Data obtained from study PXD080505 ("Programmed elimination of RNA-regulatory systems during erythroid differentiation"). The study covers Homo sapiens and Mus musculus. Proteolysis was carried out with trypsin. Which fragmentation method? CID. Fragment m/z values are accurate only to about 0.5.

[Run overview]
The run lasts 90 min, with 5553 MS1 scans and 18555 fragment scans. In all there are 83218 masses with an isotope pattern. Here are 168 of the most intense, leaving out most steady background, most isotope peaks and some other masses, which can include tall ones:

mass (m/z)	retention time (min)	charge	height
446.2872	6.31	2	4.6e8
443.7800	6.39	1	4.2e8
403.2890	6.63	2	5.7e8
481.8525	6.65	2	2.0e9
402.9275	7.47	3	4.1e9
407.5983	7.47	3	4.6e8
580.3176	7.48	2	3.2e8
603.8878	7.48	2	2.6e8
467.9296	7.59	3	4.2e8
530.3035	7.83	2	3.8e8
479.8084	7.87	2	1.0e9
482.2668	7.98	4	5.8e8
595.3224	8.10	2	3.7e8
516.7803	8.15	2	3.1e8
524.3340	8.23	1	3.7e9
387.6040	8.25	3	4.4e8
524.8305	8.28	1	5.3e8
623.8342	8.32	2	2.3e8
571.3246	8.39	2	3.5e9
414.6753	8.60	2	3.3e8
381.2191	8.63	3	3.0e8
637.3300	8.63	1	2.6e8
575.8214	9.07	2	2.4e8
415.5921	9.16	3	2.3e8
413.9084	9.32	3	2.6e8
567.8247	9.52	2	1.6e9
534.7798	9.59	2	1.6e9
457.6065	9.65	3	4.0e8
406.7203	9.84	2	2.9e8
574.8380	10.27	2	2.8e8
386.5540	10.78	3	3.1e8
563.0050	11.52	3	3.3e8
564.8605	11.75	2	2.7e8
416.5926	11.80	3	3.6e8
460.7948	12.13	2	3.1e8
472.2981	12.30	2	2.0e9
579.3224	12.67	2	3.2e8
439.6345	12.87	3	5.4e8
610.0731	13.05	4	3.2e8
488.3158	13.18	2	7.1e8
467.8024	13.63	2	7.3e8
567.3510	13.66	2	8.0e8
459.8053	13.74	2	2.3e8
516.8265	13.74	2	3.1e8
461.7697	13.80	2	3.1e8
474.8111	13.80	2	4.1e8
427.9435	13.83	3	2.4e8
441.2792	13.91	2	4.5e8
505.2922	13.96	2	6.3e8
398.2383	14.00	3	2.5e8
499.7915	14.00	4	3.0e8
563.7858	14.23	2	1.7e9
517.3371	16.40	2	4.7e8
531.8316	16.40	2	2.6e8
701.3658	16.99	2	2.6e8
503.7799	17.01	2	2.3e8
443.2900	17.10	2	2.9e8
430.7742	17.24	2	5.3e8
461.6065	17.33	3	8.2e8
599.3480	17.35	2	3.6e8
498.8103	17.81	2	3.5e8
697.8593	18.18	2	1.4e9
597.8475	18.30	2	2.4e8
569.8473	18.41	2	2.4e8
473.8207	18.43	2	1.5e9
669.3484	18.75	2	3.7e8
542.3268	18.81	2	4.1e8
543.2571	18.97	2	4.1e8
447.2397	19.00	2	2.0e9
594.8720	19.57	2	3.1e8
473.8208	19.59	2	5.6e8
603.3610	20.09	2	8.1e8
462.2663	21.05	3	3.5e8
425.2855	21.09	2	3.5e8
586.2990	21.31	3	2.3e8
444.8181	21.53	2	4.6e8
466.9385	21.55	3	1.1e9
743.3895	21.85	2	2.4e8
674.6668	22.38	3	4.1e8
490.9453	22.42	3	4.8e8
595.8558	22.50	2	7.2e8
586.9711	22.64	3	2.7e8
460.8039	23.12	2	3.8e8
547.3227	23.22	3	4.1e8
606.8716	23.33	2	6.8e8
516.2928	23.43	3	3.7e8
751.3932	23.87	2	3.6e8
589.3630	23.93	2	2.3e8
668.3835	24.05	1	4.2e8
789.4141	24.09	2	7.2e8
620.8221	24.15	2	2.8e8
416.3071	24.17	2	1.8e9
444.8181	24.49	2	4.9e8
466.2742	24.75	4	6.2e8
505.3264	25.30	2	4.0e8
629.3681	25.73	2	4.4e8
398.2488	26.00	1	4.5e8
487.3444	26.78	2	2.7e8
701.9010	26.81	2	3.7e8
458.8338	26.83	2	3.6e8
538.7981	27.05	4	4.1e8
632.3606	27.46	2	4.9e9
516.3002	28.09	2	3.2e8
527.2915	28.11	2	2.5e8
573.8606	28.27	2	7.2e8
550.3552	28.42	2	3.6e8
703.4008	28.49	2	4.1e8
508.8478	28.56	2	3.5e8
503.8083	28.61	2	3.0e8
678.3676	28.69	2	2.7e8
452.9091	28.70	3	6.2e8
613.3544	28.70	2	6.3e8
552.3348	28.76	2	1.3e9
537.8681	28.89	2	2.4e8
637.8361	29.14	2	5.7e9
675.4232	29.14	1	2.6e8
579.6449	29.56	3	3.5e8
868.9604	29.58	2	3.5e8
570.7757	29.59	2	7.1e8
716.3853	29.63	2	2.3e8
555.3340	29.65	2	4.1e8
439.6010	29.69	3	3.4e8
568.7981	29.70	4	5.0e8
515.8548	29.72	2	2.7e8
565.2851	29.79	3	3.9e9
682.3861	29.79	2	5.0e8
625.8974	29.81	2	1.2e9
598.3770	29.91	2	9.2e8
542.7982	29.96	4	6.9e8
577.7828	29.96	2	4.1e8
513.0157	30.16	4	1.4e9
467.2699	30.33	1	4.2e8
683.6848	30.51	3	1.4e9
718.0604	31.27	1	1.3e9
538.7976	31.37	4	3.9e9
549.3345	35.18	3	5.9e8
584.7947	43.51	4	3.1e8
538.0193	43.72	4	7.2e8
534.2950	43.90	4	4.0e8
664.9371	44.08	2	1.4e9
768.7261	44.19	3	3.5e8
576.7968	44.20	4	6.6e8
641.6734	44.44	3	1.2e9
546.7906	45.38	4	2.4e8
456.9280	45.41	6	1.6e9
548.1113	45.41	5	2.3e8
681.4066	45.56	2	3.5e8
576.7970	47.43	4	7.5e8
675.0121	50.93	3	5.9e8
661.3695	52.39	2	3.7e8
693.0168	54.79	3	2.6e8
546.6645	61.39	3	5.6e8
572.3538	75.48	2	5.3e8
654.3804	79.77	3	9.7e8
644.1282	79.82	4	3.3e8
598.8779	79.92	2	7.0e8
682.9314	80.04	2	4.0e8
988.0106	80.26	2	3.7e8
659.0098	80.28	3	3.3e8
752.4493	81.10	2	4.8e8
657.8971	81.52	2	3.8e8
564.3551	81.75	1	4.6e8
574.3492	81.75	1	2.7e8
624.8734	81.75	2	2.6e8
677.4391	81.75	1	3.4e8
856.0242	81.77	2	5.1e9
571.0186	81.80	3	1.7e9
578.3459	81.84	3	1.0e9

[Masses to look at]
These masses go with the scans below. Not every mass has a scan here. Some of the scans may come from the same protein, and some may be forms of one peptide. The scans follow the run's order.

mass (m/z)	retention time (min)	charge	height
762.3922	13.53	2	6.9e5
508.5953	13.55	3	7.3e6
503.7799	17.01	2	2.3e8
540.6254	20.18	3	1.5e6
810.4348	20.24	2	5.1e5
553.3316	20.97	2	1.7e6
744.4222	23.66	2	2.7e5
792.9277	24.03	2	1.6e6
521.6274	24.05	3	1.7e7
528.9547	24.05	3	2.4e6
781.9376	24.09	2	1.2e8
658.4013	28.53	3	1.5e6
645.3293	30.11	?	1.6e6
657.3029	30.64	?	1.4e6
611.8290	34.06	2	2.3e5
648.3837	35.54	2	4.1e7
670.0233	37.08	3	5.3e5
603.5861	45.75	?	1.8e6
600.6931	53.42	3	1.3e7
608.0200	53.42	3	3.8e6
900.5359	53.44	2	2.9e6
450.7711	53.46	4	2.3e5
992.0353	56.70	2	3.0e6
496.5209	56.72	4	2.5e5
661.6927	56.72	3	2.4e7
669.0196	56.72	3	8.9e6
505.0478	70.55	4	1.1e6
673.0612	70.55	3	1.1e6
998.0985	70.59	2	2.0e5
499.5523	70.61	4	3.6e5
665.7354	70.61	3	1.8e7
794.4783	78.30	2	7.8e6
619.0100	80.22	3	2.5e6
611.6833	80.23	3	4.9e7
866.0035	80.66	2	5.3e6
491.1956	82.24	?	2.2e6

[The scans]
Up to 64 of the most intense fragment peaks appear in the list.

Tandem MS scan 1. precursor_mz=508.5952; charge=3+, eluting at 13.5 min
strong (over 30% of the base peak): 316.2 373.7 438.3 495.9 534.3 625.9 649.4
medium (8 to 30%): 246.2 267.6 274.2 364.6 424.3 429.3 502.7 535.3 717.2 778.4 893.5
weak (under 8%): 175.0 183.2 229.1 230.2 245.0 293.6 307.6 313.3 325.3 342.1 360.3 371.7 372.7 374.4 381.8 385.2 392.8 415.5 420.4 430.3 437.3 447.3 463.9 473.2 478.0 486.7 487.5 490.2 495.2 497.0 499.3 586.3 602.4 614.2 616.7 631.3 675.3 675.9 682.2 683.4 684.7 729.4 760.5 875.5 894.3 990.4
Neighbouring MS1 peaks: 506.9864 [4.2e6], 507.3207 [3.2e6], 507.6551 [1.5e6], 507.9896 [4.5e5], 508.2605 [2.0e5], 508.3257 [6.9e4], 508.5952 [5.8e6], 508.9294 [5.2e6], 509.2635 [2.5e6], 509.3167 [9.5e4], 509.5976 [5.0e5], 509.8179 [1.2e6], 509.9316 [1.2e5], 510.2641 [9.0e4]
Candidates, best first:
1) C(+57.02)LK(+229.16)DEDPYVR, near certain
Fragment matches: 246.2 = a2 | 267.6 = y4++ | 274.2 = y2 or b2 | 316.2 = b3++ | 325.3 = y5++ | 373.7 = b4++ | 429.3 = b5-H2O++ | 437.3 = y3 | 438.3 = b5++ | 447.3 = y7++ | 495.9 = b6++ | 502.7 = prec-H2O+++ | 534.3 = y4 | 535.3 = y4 isotope | 625.9 = y8++ or b8++ | 649.4 = y5 | 675.3 = b9++ | 729.4 = b4-NH3 | 778.4 = y6 | 875.5 = b5 | 893.5 = y7 | 894.3 = y7 isotope | 990.4 = b6

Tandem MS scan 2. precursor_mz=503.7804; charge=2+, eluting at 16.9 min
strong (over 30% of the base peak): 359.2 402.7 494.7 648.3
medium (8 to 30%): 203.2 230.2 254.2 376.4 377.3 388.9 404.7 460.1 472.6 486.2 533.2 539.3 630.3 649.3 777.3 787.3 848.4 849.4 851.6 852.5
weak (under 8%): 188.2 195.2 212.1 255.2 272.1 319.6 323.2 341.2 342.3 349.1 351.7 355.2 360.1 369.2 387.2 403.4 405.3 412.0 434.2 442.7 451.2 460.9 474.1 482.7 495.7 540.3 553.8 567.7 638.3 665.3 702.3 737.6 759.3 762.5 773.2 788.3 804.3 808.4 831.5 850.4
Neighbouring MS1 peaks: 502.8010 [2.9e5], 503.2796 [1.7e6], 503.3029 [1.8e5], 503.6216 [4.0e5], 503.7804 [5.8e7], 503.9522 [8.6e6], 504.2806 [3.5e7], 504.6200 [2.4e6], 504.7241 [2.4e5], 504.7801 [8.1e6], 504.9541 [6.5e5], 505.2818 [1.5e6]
Candidates, best first:
1) (+229.16)-FGVDRPS, near certain
Fragment matches: 203.2 = y2 | 341.2 = y3-H2O | 359.2 = y3 | 360.1 = y3 isotope | 377.3 = b1 | 402.7 = b5++ | 434.2 = b2 | 474.1 = y4 | 494.7 = prec-H2O++ | 533.2 = b3 | 630.3 = y6 | 648.3 = b4 | 649.3 = b4 isotope | 787.3 = b5-NH3 | 788.3 = b5-NH3 isotope | 804.3 = b5

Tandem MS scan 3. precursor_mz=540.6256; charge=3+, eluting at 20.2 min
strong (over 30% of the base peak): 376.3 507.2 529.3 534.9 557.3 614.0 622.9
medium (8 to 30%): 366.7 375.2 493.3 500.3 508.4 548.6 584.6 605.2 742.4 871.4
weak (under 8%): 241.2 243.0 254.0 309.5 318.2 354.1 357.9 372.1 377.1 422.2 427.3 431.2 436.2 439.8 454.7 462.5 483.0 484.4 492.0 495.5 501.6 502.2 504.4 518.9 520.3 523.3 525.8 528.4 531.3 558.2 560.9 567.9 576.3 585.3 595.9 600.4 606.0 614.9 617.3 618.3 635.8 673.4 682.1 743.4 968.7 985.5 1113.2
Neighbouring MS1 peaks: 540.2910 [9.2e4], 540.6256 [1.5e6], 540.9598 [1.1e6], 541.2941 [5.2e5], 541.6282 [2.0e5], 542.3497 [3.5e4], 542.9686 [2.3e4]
Candidates, best first:
1) TRLELEENQMK(+229.16), near certain
Fragment matches: 375.2 = y4++ | 376.3 = y1 | 377.1 = y1 isotope | 436.2 = b7++ | 439.8 = y5++ | 493.3 = b8++ | 500.3 = b4 | 504.4 = y6++ | 507.2 = y2 | 508.4 = y2 isotope | 534.9 = prec-H2O+++ | 548.6 = b9-H2O++ or b9-NH3++ | 557.3 = b9++ | 560.9 = y7++ | 614.0 = b10-H2O++ | 618.3 = y3-NH3 | 622.9 = b10++ | 742.4 = b6 | 743.4 = b6 isotope | 871.4 = b7 | 985.5 = b8

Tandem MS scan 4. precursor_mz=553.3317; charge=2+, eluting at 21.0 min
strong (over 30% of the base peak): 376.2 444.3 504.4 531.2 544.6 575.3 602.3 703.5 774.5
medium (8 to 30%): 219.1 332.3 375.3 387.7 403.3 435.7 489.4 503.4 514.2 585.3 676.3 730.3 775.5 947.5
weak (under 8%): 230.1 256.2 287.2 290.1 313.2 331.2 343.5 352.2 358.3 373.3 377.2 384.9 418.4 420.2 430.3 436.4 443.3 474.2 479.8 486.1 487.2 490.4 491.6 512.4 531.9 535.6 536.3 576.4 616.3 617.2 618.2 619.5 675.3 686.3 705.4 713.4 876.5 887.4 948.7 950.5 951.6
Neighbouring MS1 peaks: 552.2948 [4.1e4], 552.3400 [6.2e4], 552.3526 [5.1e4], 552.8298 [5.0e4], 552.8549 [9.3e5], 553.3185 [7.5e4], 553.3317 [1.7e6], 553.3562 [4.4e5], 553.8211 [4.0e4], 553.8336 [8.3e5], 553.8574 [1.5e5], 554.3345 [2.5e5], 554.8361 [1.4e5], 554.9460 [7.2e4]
Candidates, best first: none found

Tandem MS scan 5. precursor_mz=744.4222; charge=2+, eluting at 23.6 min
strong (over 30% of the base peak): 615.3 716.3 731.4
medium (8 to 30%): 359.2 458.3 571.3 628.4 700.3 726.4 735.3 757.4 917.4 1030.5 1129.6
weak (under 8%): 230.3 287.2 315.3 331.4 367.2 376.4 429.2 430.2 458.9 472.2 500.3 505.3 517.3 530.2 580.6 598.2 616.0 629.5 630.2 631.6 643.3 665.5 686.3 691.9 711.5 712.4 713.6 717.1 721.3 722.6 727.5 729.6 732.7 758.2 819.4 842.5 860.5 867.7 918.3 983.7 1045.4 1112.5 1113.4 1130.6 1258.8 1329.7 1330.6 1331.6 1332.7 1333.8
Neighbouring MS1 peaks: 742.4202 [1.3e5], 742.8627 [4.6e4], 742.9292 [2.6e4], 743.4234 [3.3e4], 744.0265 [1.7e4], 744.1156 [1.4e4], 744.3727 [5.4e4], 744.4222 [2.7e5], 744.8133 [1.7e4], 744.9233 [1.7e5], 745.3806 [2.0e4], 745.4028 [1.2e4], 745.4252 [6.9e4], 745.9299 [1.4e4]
Candidates, best first:
1) (+229.16)-EVIGEPEEK(+229.16), near certain
Fragment matches: 359.2 = b1 | 376.4 = y1 | 430.2 = a2 | 458.3 = b2 | 505.3 = y2 | 571.3 = b3 | 628.4 = b4 | 629.5 = b4 isotope | 731.4 = y4 | 735.3 = prec-H2O++ | 757.4 = b5 | 758.2 = b5 isotope | 842.5 = y5-H2O | 860.5 = y5 | 917.4 = y6 | 918.3 = y6 isotope | 1030.5 = y7 | 1112.5 = b8 | 1113.4 = b8 isotope | 1129.6 = y8 | 1130.6 = y8 isotope

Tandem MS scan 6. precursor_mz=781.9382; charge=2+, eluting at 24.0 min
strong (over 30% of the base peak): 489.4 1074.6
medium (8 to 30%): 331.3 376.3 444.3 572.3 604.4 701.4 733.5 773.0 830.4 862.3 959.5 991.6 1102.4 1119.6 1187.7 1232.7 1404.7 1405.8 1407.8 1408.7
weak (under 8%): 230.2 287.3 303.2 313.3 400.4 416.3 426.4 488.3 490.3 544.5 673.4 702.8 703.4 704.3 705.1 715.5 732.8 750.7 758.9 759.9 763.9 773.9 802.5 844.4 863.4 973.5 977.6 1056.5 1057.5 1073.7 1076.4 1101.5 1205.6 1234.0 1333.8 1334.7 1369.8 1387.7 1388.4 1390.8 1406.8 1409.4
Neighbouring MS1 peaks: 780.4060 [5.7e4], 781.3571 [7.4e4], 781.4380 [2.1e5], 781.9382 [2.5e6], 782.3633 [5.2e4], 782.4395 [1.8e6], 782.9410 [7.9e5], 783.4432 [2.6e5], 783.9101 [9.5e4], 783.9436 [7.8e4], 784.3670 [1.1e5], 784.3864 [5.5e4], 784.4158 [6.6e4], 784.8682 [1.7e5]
Candidates, best first:
1) (+229.16)-TIQEEEDIK(+229.16), near certain
Fragment matches: 303.2 = a1 | 331.3 = b1 | 376.3 = y1 | 416.3 = a2 | 426.4 = b2-H2O | 444.3 = b2 | 489.4 = y2 | 490.3 = y2 isotope | 572.3 = b3 | 604.4 = y3 | 673.4 = a4 | 701.4 = b4 | 715.5 = y4-H2O | 733.5 = y4 | 773.0 = prec-H2O++ | 830.4 = b5 | 844.4 = y5-H2O | 862.3 = y5 | 863.4 = y5 isotope | 959.5 = b6 | 973.5 = y6-H2O | 991.6 = y6 | 1056.5 = b7-H2O | 1074.6 = b7 | 1101.5 = y7-H2O | 1119.6 = y7 | 1187.7 = b8 | 1232.7 = y8

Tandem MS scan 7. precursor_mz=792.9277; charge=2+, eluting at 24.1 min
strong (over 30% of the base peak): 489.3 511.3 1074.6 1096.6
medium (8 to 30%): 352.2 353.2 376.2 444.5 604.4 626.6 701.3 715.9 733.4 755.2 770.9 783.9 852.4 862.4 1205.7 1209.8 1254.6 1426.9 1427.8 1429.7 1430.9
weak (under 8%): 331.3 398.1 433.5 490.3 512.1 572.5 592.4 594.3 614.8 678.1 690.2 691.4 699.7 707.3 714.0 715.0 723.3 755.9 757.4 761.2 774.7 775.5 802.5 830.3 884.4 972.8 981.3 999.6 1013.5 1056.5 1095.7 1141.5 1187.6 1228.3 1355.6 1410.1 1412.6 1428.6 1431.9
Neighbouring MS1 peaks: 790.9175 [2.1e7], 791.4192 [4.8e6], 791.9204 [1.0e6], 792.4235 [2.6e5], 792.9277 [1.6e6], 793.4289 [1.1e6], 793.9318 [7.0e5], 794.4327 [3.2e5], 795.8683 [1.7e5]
Against scan 6, the neutral mass is about 21.98 Da heavier. Recurring here: scan 6's b1, b2, b3, y1, y2, y3, y4 and y5. Shifted by that mass: scan 6's b4 to 723.3, b5 to 852.4, b6 to 981.3, b7 to 1096.6, b8 to 1209.8.
Candidates, best first:
1) (+229.16)-TIQEEEDIK(+229.16) + a sodium ion in place of a proton (+21.982 Da) (site open), very likely
Fragment matches: 331.3 = b1 | 376.2 = y1 | 444.5 = b2 | 489.3 = y2 | 490.3 = y2 isotope | 572.5 = b3 | 604.4 = y3 | 723.3 = b4 | 733.4 = y4 | 783.9 = prec-H2O++ | 852.4 = b5 | 862.4 = y5 | 981.3 = b6 | 1013.5 = y6 | 1096.6 = b7 | 1141.5 = y7 | 1209.8 = b8 | 1254.6 = y8

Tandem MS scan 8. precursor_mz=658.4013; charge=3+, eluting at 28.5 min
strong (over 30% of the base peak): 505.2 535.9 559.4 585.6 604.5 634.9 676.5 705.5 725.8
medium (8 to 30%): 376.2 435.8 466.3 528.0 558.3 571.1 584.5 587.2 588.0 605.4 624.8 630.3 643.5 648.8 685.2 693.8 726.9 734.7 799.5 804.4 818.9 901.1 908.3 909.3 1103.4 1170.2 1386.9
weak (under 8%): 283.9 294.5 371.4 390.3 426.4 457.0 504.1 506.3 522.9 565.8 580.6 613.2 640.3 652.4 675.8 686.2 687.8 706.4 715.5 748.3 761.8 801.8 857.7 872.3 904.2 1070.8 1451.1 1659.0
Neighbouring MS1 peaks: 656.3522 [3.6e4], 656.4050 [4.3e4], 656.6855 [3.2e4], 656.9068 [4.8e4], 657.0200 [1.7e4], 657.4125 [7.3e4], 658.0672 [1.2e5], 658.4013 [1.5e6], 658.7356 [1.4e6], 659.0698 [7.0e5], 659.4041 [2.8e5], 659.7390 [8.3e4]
Candidates, best first:
1) (+229.16)-K(+229.16)PGEAEVVTVEK(+229.16), near certain
Fragment matches: 294.5 = b1++ | 371.4 = b3++ | 376.2 = y1 | 435.8 = b4++ | 505.2 = y2 | 506.3 = y2 isotope | 535.9 = b6++ | 559.4 = a1 | 585.6 = b7++ | 587.2 = b1 or y3-NH3 | 604.5 = y3 | 605.4 = y3 isotope | 634.9 = b8++ | 676.5 = b9-H2O++ | 685.2 = y11-H2O++ or b9++ | 693.8 = y11++ | 705.5 = y4 | 706.4 = y4 isotope | 725.8 = b10-H2O++ | 734.7 = b10++ | 799.5 = b11++ | 804.4 = y5 | 1070.8 = b6 | 1103.4 = y8 | 1386.9 = y11

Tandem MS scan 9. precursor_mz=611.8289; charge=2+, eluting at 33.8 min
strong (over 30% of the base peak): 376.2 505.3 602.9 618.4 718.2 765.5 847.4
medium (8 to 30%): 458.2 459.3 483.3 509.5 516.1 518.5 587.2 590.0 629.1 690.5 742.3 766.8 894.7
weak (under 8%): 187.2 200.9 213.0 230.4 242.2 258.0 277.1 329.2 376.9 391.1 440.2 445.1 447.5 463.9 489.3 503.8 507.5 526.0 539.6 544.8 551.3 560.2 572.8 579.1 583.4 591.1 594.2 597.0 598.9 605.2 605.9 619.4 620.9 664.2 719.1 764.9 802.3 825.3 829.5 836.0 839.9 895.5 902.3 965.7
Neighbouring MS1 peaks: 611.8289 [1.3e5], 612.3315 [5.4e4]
Candidates, best first:
1) DAAAEFLEK(+229.16), near certain
Fragment matches: 187.2 = b2 | 258.0 = b3 | 329.2 = b4 | 376.2 = y1 | 440.2 = b5-H2O | 458.2 = b5 | 459.3 = b5 isotope | 483.3 = y6++ | 505.3 = y2 | 587.2 = b6-H2O | 602.9 = prec-H2O++ | 605.2 = b6 | 618.4 = y3 | 619.4 = y3 isotope | 718.2 = b7 | 719.1 = b7 isotope | 765.5 = y4 | 829.5 = b8-H2O | 847.4 = b8 | 894.7 = y5 | 895.5 = y5 isotope

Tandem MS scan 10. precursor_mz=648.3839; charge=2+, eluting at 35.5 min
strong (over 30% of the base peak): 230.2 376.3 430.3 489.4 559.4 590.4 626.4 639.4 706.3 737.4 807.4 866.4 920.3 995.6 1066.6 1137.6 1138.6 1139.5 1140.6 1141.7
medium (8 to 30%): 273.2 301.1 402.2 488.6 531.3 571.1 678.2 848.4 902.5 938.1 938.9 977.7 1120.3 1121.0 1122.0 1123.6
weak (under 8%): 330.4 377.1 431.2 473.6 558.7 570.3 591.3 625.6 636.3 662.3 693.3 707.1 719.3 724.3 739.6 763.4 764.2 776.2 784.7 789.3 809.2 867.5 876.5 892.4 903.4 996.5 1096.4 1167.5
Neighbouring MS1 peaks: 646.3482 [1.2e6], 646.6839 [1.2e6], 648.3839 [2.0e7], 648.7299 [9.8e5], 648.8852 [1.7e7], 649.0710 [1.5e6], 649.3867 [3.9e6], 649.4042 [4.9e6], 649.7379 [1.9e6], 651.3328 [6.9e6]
Candidates, best first:
1) (+229.16)-AEEFTLK(+229.16), near certain
Fragment matches: 273.2 = a1 | 301.1 = b1 | 376.3 = y1 | 402.2 = a2 | 430.3 = b2 | 431.2 = b2 isotope | 489.4 = y2 | 531.3 = a3 | 559.4 = b3 | 590.4 = y3 | 591.3 = y3 isotope | 639.4 = prec-H2O++ | 706.3 = b4 | 707.1 = b4 isotope | 737.4 = y4 | 789.3 = b5-H2O | 807.4 = b5 | 848.4 = y5-H2O | 866.4 = y5 | 867.5 = y5 isotope | 892.4 = a6 | 902.5 = b6-H2O | 920.3 = b6 | 995.6 = y6 | 996.5 = y6 isotope

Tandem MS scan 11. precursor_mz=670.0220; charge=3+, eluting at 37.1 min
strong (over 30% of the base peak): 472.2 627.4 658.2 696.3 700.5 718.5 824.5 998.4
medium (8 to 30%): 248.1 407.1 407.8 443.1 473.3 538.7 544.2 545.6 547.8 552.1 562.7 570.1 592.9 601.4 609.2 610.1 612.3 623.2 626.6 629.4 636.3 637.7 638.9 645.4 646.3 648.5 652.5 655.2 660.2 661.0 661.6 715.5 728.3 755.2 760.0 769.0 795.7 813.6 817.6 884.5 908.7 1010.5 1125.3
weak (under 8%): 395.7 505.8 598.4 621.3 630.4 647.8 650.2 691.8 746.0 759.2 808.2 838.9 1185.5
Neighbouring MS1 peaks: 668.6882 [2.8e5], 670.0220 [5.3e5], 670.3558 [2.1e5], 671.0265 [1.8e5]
Candidates, best first:
1) (+229.16)-GDQVALANWQSHPSLR, near certain
Fragment matches: 472.2 = y4 | 473.3 = y4 isotope | 505.8 = y8++ | 562.7 = y9++ | 592.9 = b9++ | 598.4 = y10++ | 609.2 = y5 | 612.3 = b4-NH3 | 629.4 = b4 | 630.4 = b4 isotope | 647.8 = b10-H2O++ | 655.2 = y11++ | 696.3 = y6 | 700.5 = b5 or b11++ | 760.0 = b12-H2O++ | 769.0 = b12++ | 813.6 = b6 | 817.6 = b13++ | 824.5 = y7 | 884.5 = b7 | 908.7 = b15-H2O++ | 998.4 = b8 | 1010.5 = y8

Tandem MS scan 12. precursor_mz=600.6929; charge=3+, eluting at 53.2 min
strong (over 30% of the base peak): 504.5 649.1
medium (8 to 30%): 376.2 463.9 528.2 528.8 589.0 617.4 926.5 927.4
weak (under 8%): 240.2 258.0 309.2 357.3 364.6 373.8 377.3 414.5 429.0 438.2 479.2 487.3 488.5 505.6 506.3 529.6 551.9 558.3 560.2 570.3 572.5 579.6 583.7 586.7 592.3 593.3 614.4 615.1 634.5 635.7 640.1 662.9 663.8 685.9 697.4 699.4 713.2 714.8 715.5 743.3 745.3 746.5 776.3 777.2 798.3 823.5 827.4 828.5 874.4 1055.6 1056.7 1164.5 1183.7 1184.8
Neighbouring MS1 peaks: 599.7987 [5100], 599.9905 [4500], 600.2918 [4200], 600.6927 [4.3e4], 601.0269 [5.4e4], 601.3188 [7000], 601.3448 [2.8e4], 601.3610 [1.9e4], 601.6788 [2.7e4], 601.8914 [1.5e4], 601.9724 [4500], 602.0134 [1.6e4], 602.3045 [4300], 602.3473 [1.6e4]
Candidates, best first:
1) (+229.16)-QLVEQVEQIQK(+229.16), near certain
Fragment matches: 376.2 = y1 | 377.3 = y1 isotope | 463.9 = b6++ | 504.5 = y2 | 505.6 = y2 isotope | 528.2 = b7++ | 570.3 = b3 | 592.3 = b8++ | 617.4 = y3 | 649.1 = b9++ | 699.4 = b4 | 745.3 = y4 | 827.4 = b5 | 926.5 = b6 | 1055.6 = b7 | 1056.7 = b7 isotope | 1183.7 = b8 | 1184.8 = b8 isotope

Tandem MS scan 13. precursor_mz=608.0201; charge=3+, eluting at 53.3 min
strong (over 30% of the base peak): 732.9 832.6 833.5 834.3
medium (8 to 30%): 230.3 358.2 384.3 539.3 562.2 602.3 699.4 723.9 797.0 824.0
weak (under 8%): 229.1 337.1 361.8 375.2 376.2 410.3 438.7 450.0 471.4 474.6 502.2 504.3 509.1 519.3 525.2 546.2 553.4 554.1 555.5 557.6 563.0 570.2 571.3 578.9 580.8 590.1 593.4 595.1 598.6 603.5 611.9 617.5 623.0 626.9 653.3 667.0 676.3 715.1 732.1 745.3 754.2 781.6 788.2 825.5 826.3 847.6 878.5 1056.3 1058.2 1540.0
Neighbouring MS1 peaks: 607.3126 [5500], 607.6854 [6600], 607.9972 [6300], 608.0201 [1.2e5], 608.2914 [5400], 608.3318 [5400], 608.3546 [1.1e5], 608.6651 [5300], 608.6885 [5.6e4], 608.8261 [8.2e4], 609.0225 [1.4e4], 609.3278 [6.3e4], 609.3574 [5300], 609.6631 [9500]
Against scan 12, the neutral mass is about 21.98 Da heavier. Shared peaks include scan 12's b3, b4, y1, y2, y3 and y4. Shifted by that mass, divided by the ion's charge: scan 12's b7++ to 539.3.
Candidates, best first:
1) (+229.16)-QLVEQVEQIQK(+229.16) with a sodium ion in place of a proton (+21.982 Da); the site is not settled, very likely
Fragment matches: 358.2 = b1 | 376.2 = y1 | 471.4 = b2 | 504.3 = y2 | 539.3 = b7++ | 562.2 = y7++ | 570.2 = b3 | 602.3 = prec-H2O+++ | 617.5 = y3 | 626.9 = y8++ | 676.3 = y9++ | 699.4 = b4 | 723.9 = b10++ or y10-H2O++ | 732.9 = y10++ | 745.3 = y4

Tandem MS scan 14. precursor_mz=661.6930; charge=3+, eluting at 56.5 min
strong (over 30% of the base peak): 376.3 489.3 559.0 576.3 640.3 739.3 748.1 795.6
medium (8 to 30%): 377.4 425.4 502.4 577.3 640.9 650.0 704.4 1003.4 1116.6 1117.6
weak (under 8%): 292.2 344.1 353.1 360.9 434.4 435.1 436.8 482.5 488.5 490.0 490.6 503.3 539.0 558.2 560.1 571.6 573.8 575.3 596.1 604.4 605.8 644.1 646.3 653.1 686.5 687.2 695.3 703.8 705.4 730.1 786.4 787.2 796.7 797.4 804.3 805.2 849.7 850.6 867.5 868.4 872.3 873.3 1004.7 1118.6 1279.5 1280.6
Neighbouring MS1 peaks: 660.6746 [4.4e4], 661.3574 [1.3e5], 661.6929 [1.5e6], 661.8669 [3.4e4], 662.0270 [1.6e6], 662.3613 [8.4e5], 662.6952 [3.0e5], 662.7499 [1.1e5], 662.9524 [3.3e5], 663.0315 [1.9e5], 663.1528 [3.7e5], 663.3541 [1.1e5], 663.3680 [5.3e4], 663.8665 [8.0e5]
Candidates, best first:
1) (+229.16)-NVEGQDMLYQSLK(+229.16), near certain
Fragment matches: 376.3 = y1 | 377.4 = y1 isotope | 434.4 = y5++ | 436.8 = b6++ | 489.3 = y2 | 502.4 = b7++ | 559.0 = b8++ | 576.3 = y3 | 577.3 = y3 isotope | 640.3 = b9++ | 686.5 = y4-H2O | 704.4 = y4 | 705.4 = y4 isotope | 739.3 = b11-H2O++ or b5-H2O | 748.1 = b11++ | 795.6 = b12-H2O++ | 804.3 = b12++ | 867.5 = y5 | 872.3 = b6 | 873.3 = b6 isotope | 1003.4 = b7 | 1116.6 = b8 | 1117.6 = b8 isotope | 1279.5 = b9 | 1280.6 = b9 isotope

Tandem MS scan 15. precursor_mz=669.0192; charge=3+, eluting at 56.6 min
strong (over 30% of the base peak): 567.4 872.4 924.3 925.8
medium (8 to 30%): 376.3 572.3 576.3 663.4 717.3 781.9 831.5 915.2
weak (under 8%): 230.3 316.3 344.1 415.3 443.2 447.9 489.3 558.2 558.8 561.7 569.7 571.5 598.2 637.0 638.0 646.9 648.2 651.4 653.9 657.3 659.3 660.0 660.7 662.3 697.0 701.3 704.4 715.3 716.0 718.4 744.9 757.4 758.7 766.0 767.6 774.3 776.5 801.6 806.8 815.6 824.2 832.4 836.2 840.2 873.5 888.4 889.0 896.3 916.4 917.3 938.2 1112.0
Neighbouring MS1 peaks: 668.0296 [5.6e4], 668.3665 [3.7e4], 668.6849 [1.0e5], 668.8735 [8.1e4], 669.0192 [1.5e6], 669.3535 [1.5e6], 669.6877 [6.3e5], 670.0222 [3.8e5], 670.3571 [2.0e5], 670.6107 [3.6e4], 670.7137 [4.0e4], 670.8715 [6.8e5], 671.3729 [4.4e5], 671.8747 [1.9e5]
Candidates, best first: unassigned

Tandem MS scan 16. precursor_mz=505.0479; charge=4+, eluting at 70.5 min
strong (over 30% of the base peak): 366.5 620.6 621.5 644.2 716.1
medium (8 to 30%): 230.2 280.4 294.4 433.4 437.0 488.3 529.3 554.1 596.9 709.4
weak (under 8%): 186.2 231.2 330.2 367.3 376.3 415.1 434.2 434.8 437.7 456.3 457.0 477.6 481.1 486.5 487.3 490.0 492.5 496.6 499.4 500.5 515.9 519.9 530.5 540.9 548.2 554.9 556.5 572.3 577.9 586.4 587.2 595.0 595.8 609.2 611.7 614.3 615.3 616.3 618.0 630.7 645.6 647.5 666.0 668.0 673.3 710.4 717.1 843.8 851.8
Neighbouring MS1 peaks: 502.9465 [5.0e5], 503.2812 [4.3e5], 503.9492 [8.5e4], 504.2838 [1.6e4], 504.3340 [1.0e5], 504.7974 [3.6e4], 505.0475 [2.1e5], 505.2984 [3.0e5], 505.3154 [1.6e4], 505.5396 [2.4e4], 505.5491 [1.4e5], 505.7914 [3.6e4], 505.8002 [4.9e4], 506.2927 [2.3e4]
Candidates, best first:
1) (+229.16)-K(+229.16)PVQFLDFEGK(+229.16) with a sodium ion in place of a proton (+21.982 Da); the site is not settled, very likely
Fragment matches: 294.4 = b1++ | 366.5 = y4++ | 376.3 = y1 | 433.4 = y2 | 434.2 = y2 isotope | 456.3 = b4++ | 554.1 = y7++ | 586.4 = b6++ | 587.2 = b1 | 618.0 = y8++ | 644.2 = b7++ | 716.1 = y10++

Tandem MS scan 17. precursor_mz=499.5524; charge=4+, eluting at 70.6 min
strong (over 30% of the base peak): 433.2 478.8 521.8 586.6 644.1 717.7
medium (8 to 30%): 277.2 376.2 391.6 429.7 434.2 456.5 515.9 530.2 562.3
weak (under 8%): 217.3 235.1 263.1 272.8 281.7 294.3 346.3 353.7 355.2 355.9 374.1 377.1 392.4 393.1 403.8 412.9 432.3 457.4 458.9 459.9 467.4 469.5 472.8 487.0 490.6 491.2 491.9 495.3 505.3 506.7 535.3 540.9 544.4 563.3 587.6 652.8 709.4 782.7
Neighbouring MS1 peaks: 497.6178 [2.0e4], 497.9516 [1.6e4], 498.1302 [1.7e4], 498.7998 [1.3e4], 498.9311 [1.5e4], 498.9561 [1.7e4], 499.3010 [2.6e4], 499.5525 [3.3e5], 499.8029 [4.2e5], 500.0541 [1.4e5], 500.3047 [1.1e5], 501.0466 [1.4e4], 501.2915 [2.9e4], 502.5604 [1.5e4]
Compared with scan 16, this peptide measures about 21.98 Da lighter. Shared peaks include scan 16's b4++, b6++, b7++, y1 and y2. Shifted by that mass, divided by the ion's charge: that scan's y4++ to 355.2.
Candidates, best first:
1) (+229.16)-K(+229.16)PVQFLDFEGK(+229.16), near certain
Fragment matches: 217.3 = y2++ | 281.7 = y3++ | 355.2 = y4++ | 376.2 = y1 | 377.1 = y1 isotope | 403.8 = y5-H2O++ | 412.9 = y5++ | 433.2 = y2 | 434.2 = y2 isotope | 456.5 = b4++ | 469.5 = y6++ | 530.2 = b5++ | 562.3 = y3 | 563.3 = y3 isotope | 586.6 = b6++ | 644.1 = b7++ | 717.7 = b8++

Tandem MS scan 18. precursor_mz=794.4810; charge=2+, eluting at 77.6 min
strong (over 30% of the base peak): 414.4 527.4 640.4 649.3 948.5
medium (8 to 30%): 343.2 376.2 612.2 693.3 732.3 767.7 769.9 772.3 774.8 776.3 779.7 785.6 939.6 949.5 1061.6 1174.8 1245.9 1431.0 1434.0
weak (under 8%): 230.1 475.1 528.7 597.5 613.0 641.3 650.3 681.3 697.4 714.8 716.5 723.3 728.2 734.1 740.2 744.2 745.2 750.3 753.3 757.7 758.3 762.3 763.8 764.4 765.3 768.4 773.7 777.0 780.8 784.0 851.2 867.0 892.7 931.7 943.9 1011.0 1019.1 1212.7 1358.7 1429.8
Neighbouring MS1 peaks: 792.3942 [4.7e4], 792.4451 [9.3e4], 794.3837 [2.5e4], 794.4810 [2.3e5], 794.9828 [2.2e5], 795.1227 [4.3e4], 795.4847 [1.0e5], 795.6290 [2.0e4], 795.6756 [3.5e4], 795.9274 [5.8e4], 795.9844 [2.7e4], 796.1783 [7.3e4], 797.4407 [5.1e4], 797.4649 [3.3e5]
Candidates, best first:
1) (+229.16)-LALLPSDC(+57.02)LK(+229.16), near certain
Fragment matches: 343.2 = b1 | 376.2 = y1 | 414.4 = b2 | 527.4 = b3 | 640.4 = b4 | 641.3 = b4 isotope | 649.3 = y3 | 650.3 = y3 isotope | 764.4 = y4 | 785.6 = prec-H2O++ | 939.6 = b7 | 948.5 = y6 | 949.5 = y6 isotope | 1061.6 = y7 | 1174.8 = y8 | 1212.7 = b9 | 1245.9 = y9

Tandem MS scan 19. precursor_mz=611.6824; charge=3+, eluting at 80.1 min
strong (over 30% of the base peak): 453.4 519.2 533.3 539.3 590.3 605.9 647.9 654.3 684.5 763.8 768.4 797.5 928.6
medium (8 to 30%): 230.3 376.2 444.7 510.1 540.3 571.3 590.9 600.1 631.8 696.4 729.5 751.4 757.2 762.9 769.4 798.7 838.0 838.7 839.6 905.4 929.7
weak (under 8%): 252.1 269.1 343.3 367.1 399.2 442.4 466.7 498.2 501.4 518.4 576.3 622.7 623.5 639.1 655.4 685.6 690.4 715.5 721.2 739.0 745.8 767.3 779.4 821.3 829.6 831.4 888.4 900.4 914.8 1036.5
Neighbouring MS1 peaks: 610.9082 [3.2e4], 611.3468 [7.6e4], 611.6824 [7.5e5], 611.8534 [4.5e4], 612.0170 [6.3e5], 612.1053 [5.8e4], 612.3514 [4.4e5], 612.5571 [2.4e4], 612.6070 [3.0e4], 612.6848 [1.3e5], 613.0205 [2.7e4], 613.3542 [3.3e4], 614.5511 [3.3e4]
Candidates, best first:
1) (+229.16)-LVELLMHNDYK(+229.16), near certain
Fragment matches: 343.3 = b1 | 376.2 = y1 | 399.2 = b5++ | 442.4 = b2 | 444.7 = y5-NH3++ or y5-H2O++ | 453.4 = y5++ | 519.2 = y6++ | 533.3 = b7++ | 539.3 = y2 | 540.3 = y2 isotope | 571.3 = b3 | 590.3 = b8++ | 605.9 = prec-H2O+++ | 631.8 = y8++ | 647.9 = b9++ | 654.3 = y3 | 655.4 = y3 isotope | 684.5 = b4 | 685.6 = b4 isotope | 696.4 = y9++ | 729.5 = b10++ | 745.8 = y10++ | 751.4 = y4-NH3 | 768.4 = y4 | 769.4 = y4 isotope | 797.5 = b5 | 798.7 = b5 isotope | 888.4 = y5-NH3 | 905.4 = y5 | 928.6 = b6 | 929.7 = b6 isotope | 1036.5 = y6

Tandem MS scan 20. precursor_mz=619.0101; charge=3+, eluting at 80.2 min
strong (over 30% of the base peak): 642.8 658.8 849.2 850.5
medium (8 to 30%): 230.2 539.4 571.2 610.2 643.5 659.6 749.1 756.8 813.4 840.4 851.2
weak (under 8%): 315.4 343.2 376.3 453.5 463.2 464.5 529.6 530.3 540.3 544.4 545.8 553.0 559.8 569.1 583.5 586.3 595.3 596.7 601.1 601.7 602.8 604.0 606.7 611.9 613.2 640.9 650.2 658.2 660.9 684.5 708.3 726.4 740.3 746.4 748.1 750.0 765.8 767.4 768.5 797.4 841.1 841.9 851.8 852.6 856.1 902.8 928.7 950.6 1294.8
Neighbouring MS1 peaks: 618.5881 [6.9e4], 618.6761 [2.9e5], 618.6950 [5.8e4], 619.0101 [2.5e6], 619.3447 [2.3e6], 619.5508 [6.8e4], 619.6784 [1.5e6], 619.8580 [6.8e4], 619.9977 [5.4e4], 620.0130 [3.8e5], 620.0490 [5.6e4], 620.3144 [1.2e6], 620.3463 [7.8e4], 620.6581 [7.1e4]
Candidates, best first: unidentified

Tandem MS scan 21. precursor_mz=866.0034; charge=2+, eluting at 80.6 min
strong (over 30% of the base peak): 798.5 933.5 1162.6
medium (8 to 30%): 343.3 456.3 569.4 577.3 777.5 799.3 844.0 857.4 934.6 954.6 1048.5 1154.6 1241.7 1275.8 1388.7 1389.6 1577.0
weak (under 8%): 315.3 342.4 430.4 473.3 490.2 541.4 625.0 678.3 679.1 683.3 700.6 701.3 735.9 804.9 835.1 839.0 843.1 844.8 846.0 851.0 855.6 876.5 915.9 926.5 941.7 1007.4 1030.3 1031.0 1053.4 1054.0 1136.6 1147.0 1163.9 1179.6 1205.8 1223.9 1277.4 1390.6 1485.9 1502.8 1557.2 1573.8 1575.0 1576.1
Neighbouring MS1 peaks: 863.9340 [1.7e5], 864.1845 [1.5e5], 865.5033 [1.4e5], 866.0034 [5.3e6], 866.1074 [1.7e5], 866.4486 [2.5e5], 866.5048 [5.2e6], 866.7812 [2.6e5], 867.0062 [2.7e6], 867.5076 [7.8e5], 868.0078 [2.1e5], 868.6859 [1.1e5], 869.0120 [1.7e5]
Candidates, best first:
1) (+229.16)-ILLNDGVVTSPFAR, near certain
Fragment matches: 315.3 = a1 | 343.3 = b1 | 456.3 = b2 | 473.3 = y4-NH3 | 490.2 = y4 | 541.4 = a3 | 569.4 = b3 | 577.3 = y5 | 678.3 = y6 | 679.1 = y6 isotope | 683.3 = b4 | 777.5 = y7 | 798.5 = b5 | 799.3 = b5 isotope | 876.5 = y8 | 933.5 = y9 | 934.6 = y9 isotope | 954.6 = b7 | 1048.5 = y10 | 1136.6 = b9-H2O | 1154.6 = b9 | 1162.6 = y11 | 1241.7 = b10 | 1275.8 = y12 | 1388.7 = y13 | 1389.6 = y13 isotope | 1485.9 = b12

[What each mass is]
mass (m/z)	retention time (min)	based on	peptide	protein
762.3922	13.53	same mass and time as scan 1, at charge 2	C(+57.02)LK(+229.16)DEDPYVR	Ap1b1 (or a close relative)
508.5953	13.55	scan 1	C(+57.02)LK(+229.16)DEDPYVR	Ap1b1 (or a close relative)
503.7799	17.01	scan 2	(+229.16)-FGVDRPS	Ube2l6
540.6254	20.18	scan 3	TRLELEENQMK(+229.16)	Abcf2
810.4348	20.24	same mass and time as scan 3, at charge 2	TRLELEENQMK(+229.16)	Abcf2
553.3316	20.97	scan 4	no label	-
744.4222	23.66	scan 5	(+229.16)-EVIGEPEEK(+229.16)	Clgn
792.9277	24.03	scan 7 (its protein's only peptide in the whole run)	(+229.16)-TIQEEEDIK(+229.16), carrying a sodium ion in place of a proton (+21.982 Da) at an undetermined site	Slfn14 (rests on one peptide)
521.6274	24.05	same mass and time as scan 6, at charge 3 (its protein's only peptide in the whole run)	(+229.16)-TIQEEEDIK(+229.16)	Slfn14 (rests on one peptide)
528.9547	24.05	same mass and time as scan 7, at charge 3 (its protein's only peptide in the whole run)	(+229.16)-TIQEEEDIK(+229.16), carrying a sodium ion in place of a proton (+21.982 Da) at an undetermined site	Slfn14 (rests on one peptide)
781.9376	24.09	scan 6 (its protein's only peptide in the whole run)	(+229.16)-TIQEEEDIK(+229.16)	Slfn14 (rests on one peptide)
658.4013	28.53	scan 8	(+229.16)-K(+229.16)PGEAEVVTVEK(+229.16)	Clgn
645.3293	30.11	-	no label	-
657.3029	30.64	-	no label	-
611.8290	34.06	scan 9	DAAAEFLEK(+229.16)	Klhl25
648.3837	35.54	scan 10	(+229.16)-AEEFTLK(+229.16)	Ube2l6
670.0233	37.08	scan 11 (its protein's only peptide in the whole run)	(+229.16)-GDQVALANWQSHPSLR	Eif2b4 (rests on one peptide)
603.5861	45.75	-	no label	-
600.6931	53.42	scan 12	(+229.16)-QLVEQVEQIQK(+229.16)	Tmed9
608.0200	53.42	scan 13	(+229.16)-QLVEQVEQIQK(+229.16) plus a sodium ion in place of a proton (+21.982 Da), site not determined	Tmed9
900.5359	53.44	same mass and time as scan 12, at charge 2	(+229.16)-QLVEQVEQIQK(+229.16)	Tmed9
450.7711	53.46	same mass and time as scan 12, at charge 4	(+229.16)-QLVEQVEQIQK(+229.16)	Tmed9
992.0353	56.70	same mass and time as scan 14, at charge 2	(+229.16)-NVEGQDMLYQSLK(+229.16)	Ap1b1 (or a close relative)
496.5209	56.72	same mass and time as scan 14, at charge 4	(+229.16)-NVEGQDMLYQSLK(+229.16)	Ap1b1 (or a close relative)
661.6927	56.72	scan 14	(+229.16)-NVEGQDMLYQSLK(+229.16)	Ap1b1 (or a close relative)
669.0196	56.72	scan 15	no label	-
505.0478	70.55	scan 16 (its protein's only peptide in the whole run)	(+229.16)-K(+229.16)PVQFLDFEGK(+229.16), carrying a sodium ion in place of a proton (+21.982 Da) at an undetermined site	Slc38a5 (rests on one peptide)
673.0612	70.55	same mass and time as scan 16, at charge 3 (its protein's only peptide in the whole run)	(+229.16)-K(+229.16)PVQFLDFEGK(+229.16) with a sodium ion in place of a proton (+21.982 Da) (unlocalised)	Slc38a5 (rests on one peptide)
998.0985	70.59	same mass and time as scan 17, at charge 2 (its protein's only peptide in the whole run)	(+229.16)-K(+229.16)PVQFLDFEGK(+229.16)	Slc38a5 (rests on one peptide)
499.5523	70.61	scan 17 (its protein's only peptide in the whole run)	(+229.16)-K(+229.16)PVQFLDFEGK(+229.16)	Slc38a5 (rests on one peptide)
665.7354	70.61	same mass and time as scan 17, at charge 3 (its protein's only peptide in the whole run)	(+229.16)-K(+229.16)PVQFLDFEGK(+229.16)	Slc38a5 (rests on one peptide)
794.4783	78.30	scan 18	(+229.16)-LALLPSDC(+57.02)LK(+229.16)	Klhl25
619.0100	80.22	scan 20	no label	-
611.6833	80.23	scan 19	(+229.16)-LVELLMHNDYK(+229.16)	Kpna1 (or a close relative)
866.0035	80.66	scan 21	(+229.16)-ILLNDGVVTSPFAR	Klhl25
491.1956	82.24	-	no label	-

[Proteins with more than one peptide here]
- Scans 1 and 14: 2 peptides of AP-1 complex subunit beta-1 (Ap1b1, O35643). These scans cover residues 129-138 and 886-898 of its 943 residues. Each could also come from a close relative.
- Scans 2 and 10: 2 peptides of Ubiquitin/ISG15-conjugating enzyme E2 L6 (Ube2l6, Q9QZU9). These scans cover residues 140-153 of its 153 residues.
- Scans 5 and 8: 2 peptides of Calmegin (Clgn, P52194). These scans cover residues 540-560 of its 611 residues.
- Scans 9, 18 and 21: 3 peptides of Kelch-like protein 25 (Klhl25, Q8R2P1). These scans cover residues 134-142, 238-247 and 276-289 of its 589 residues.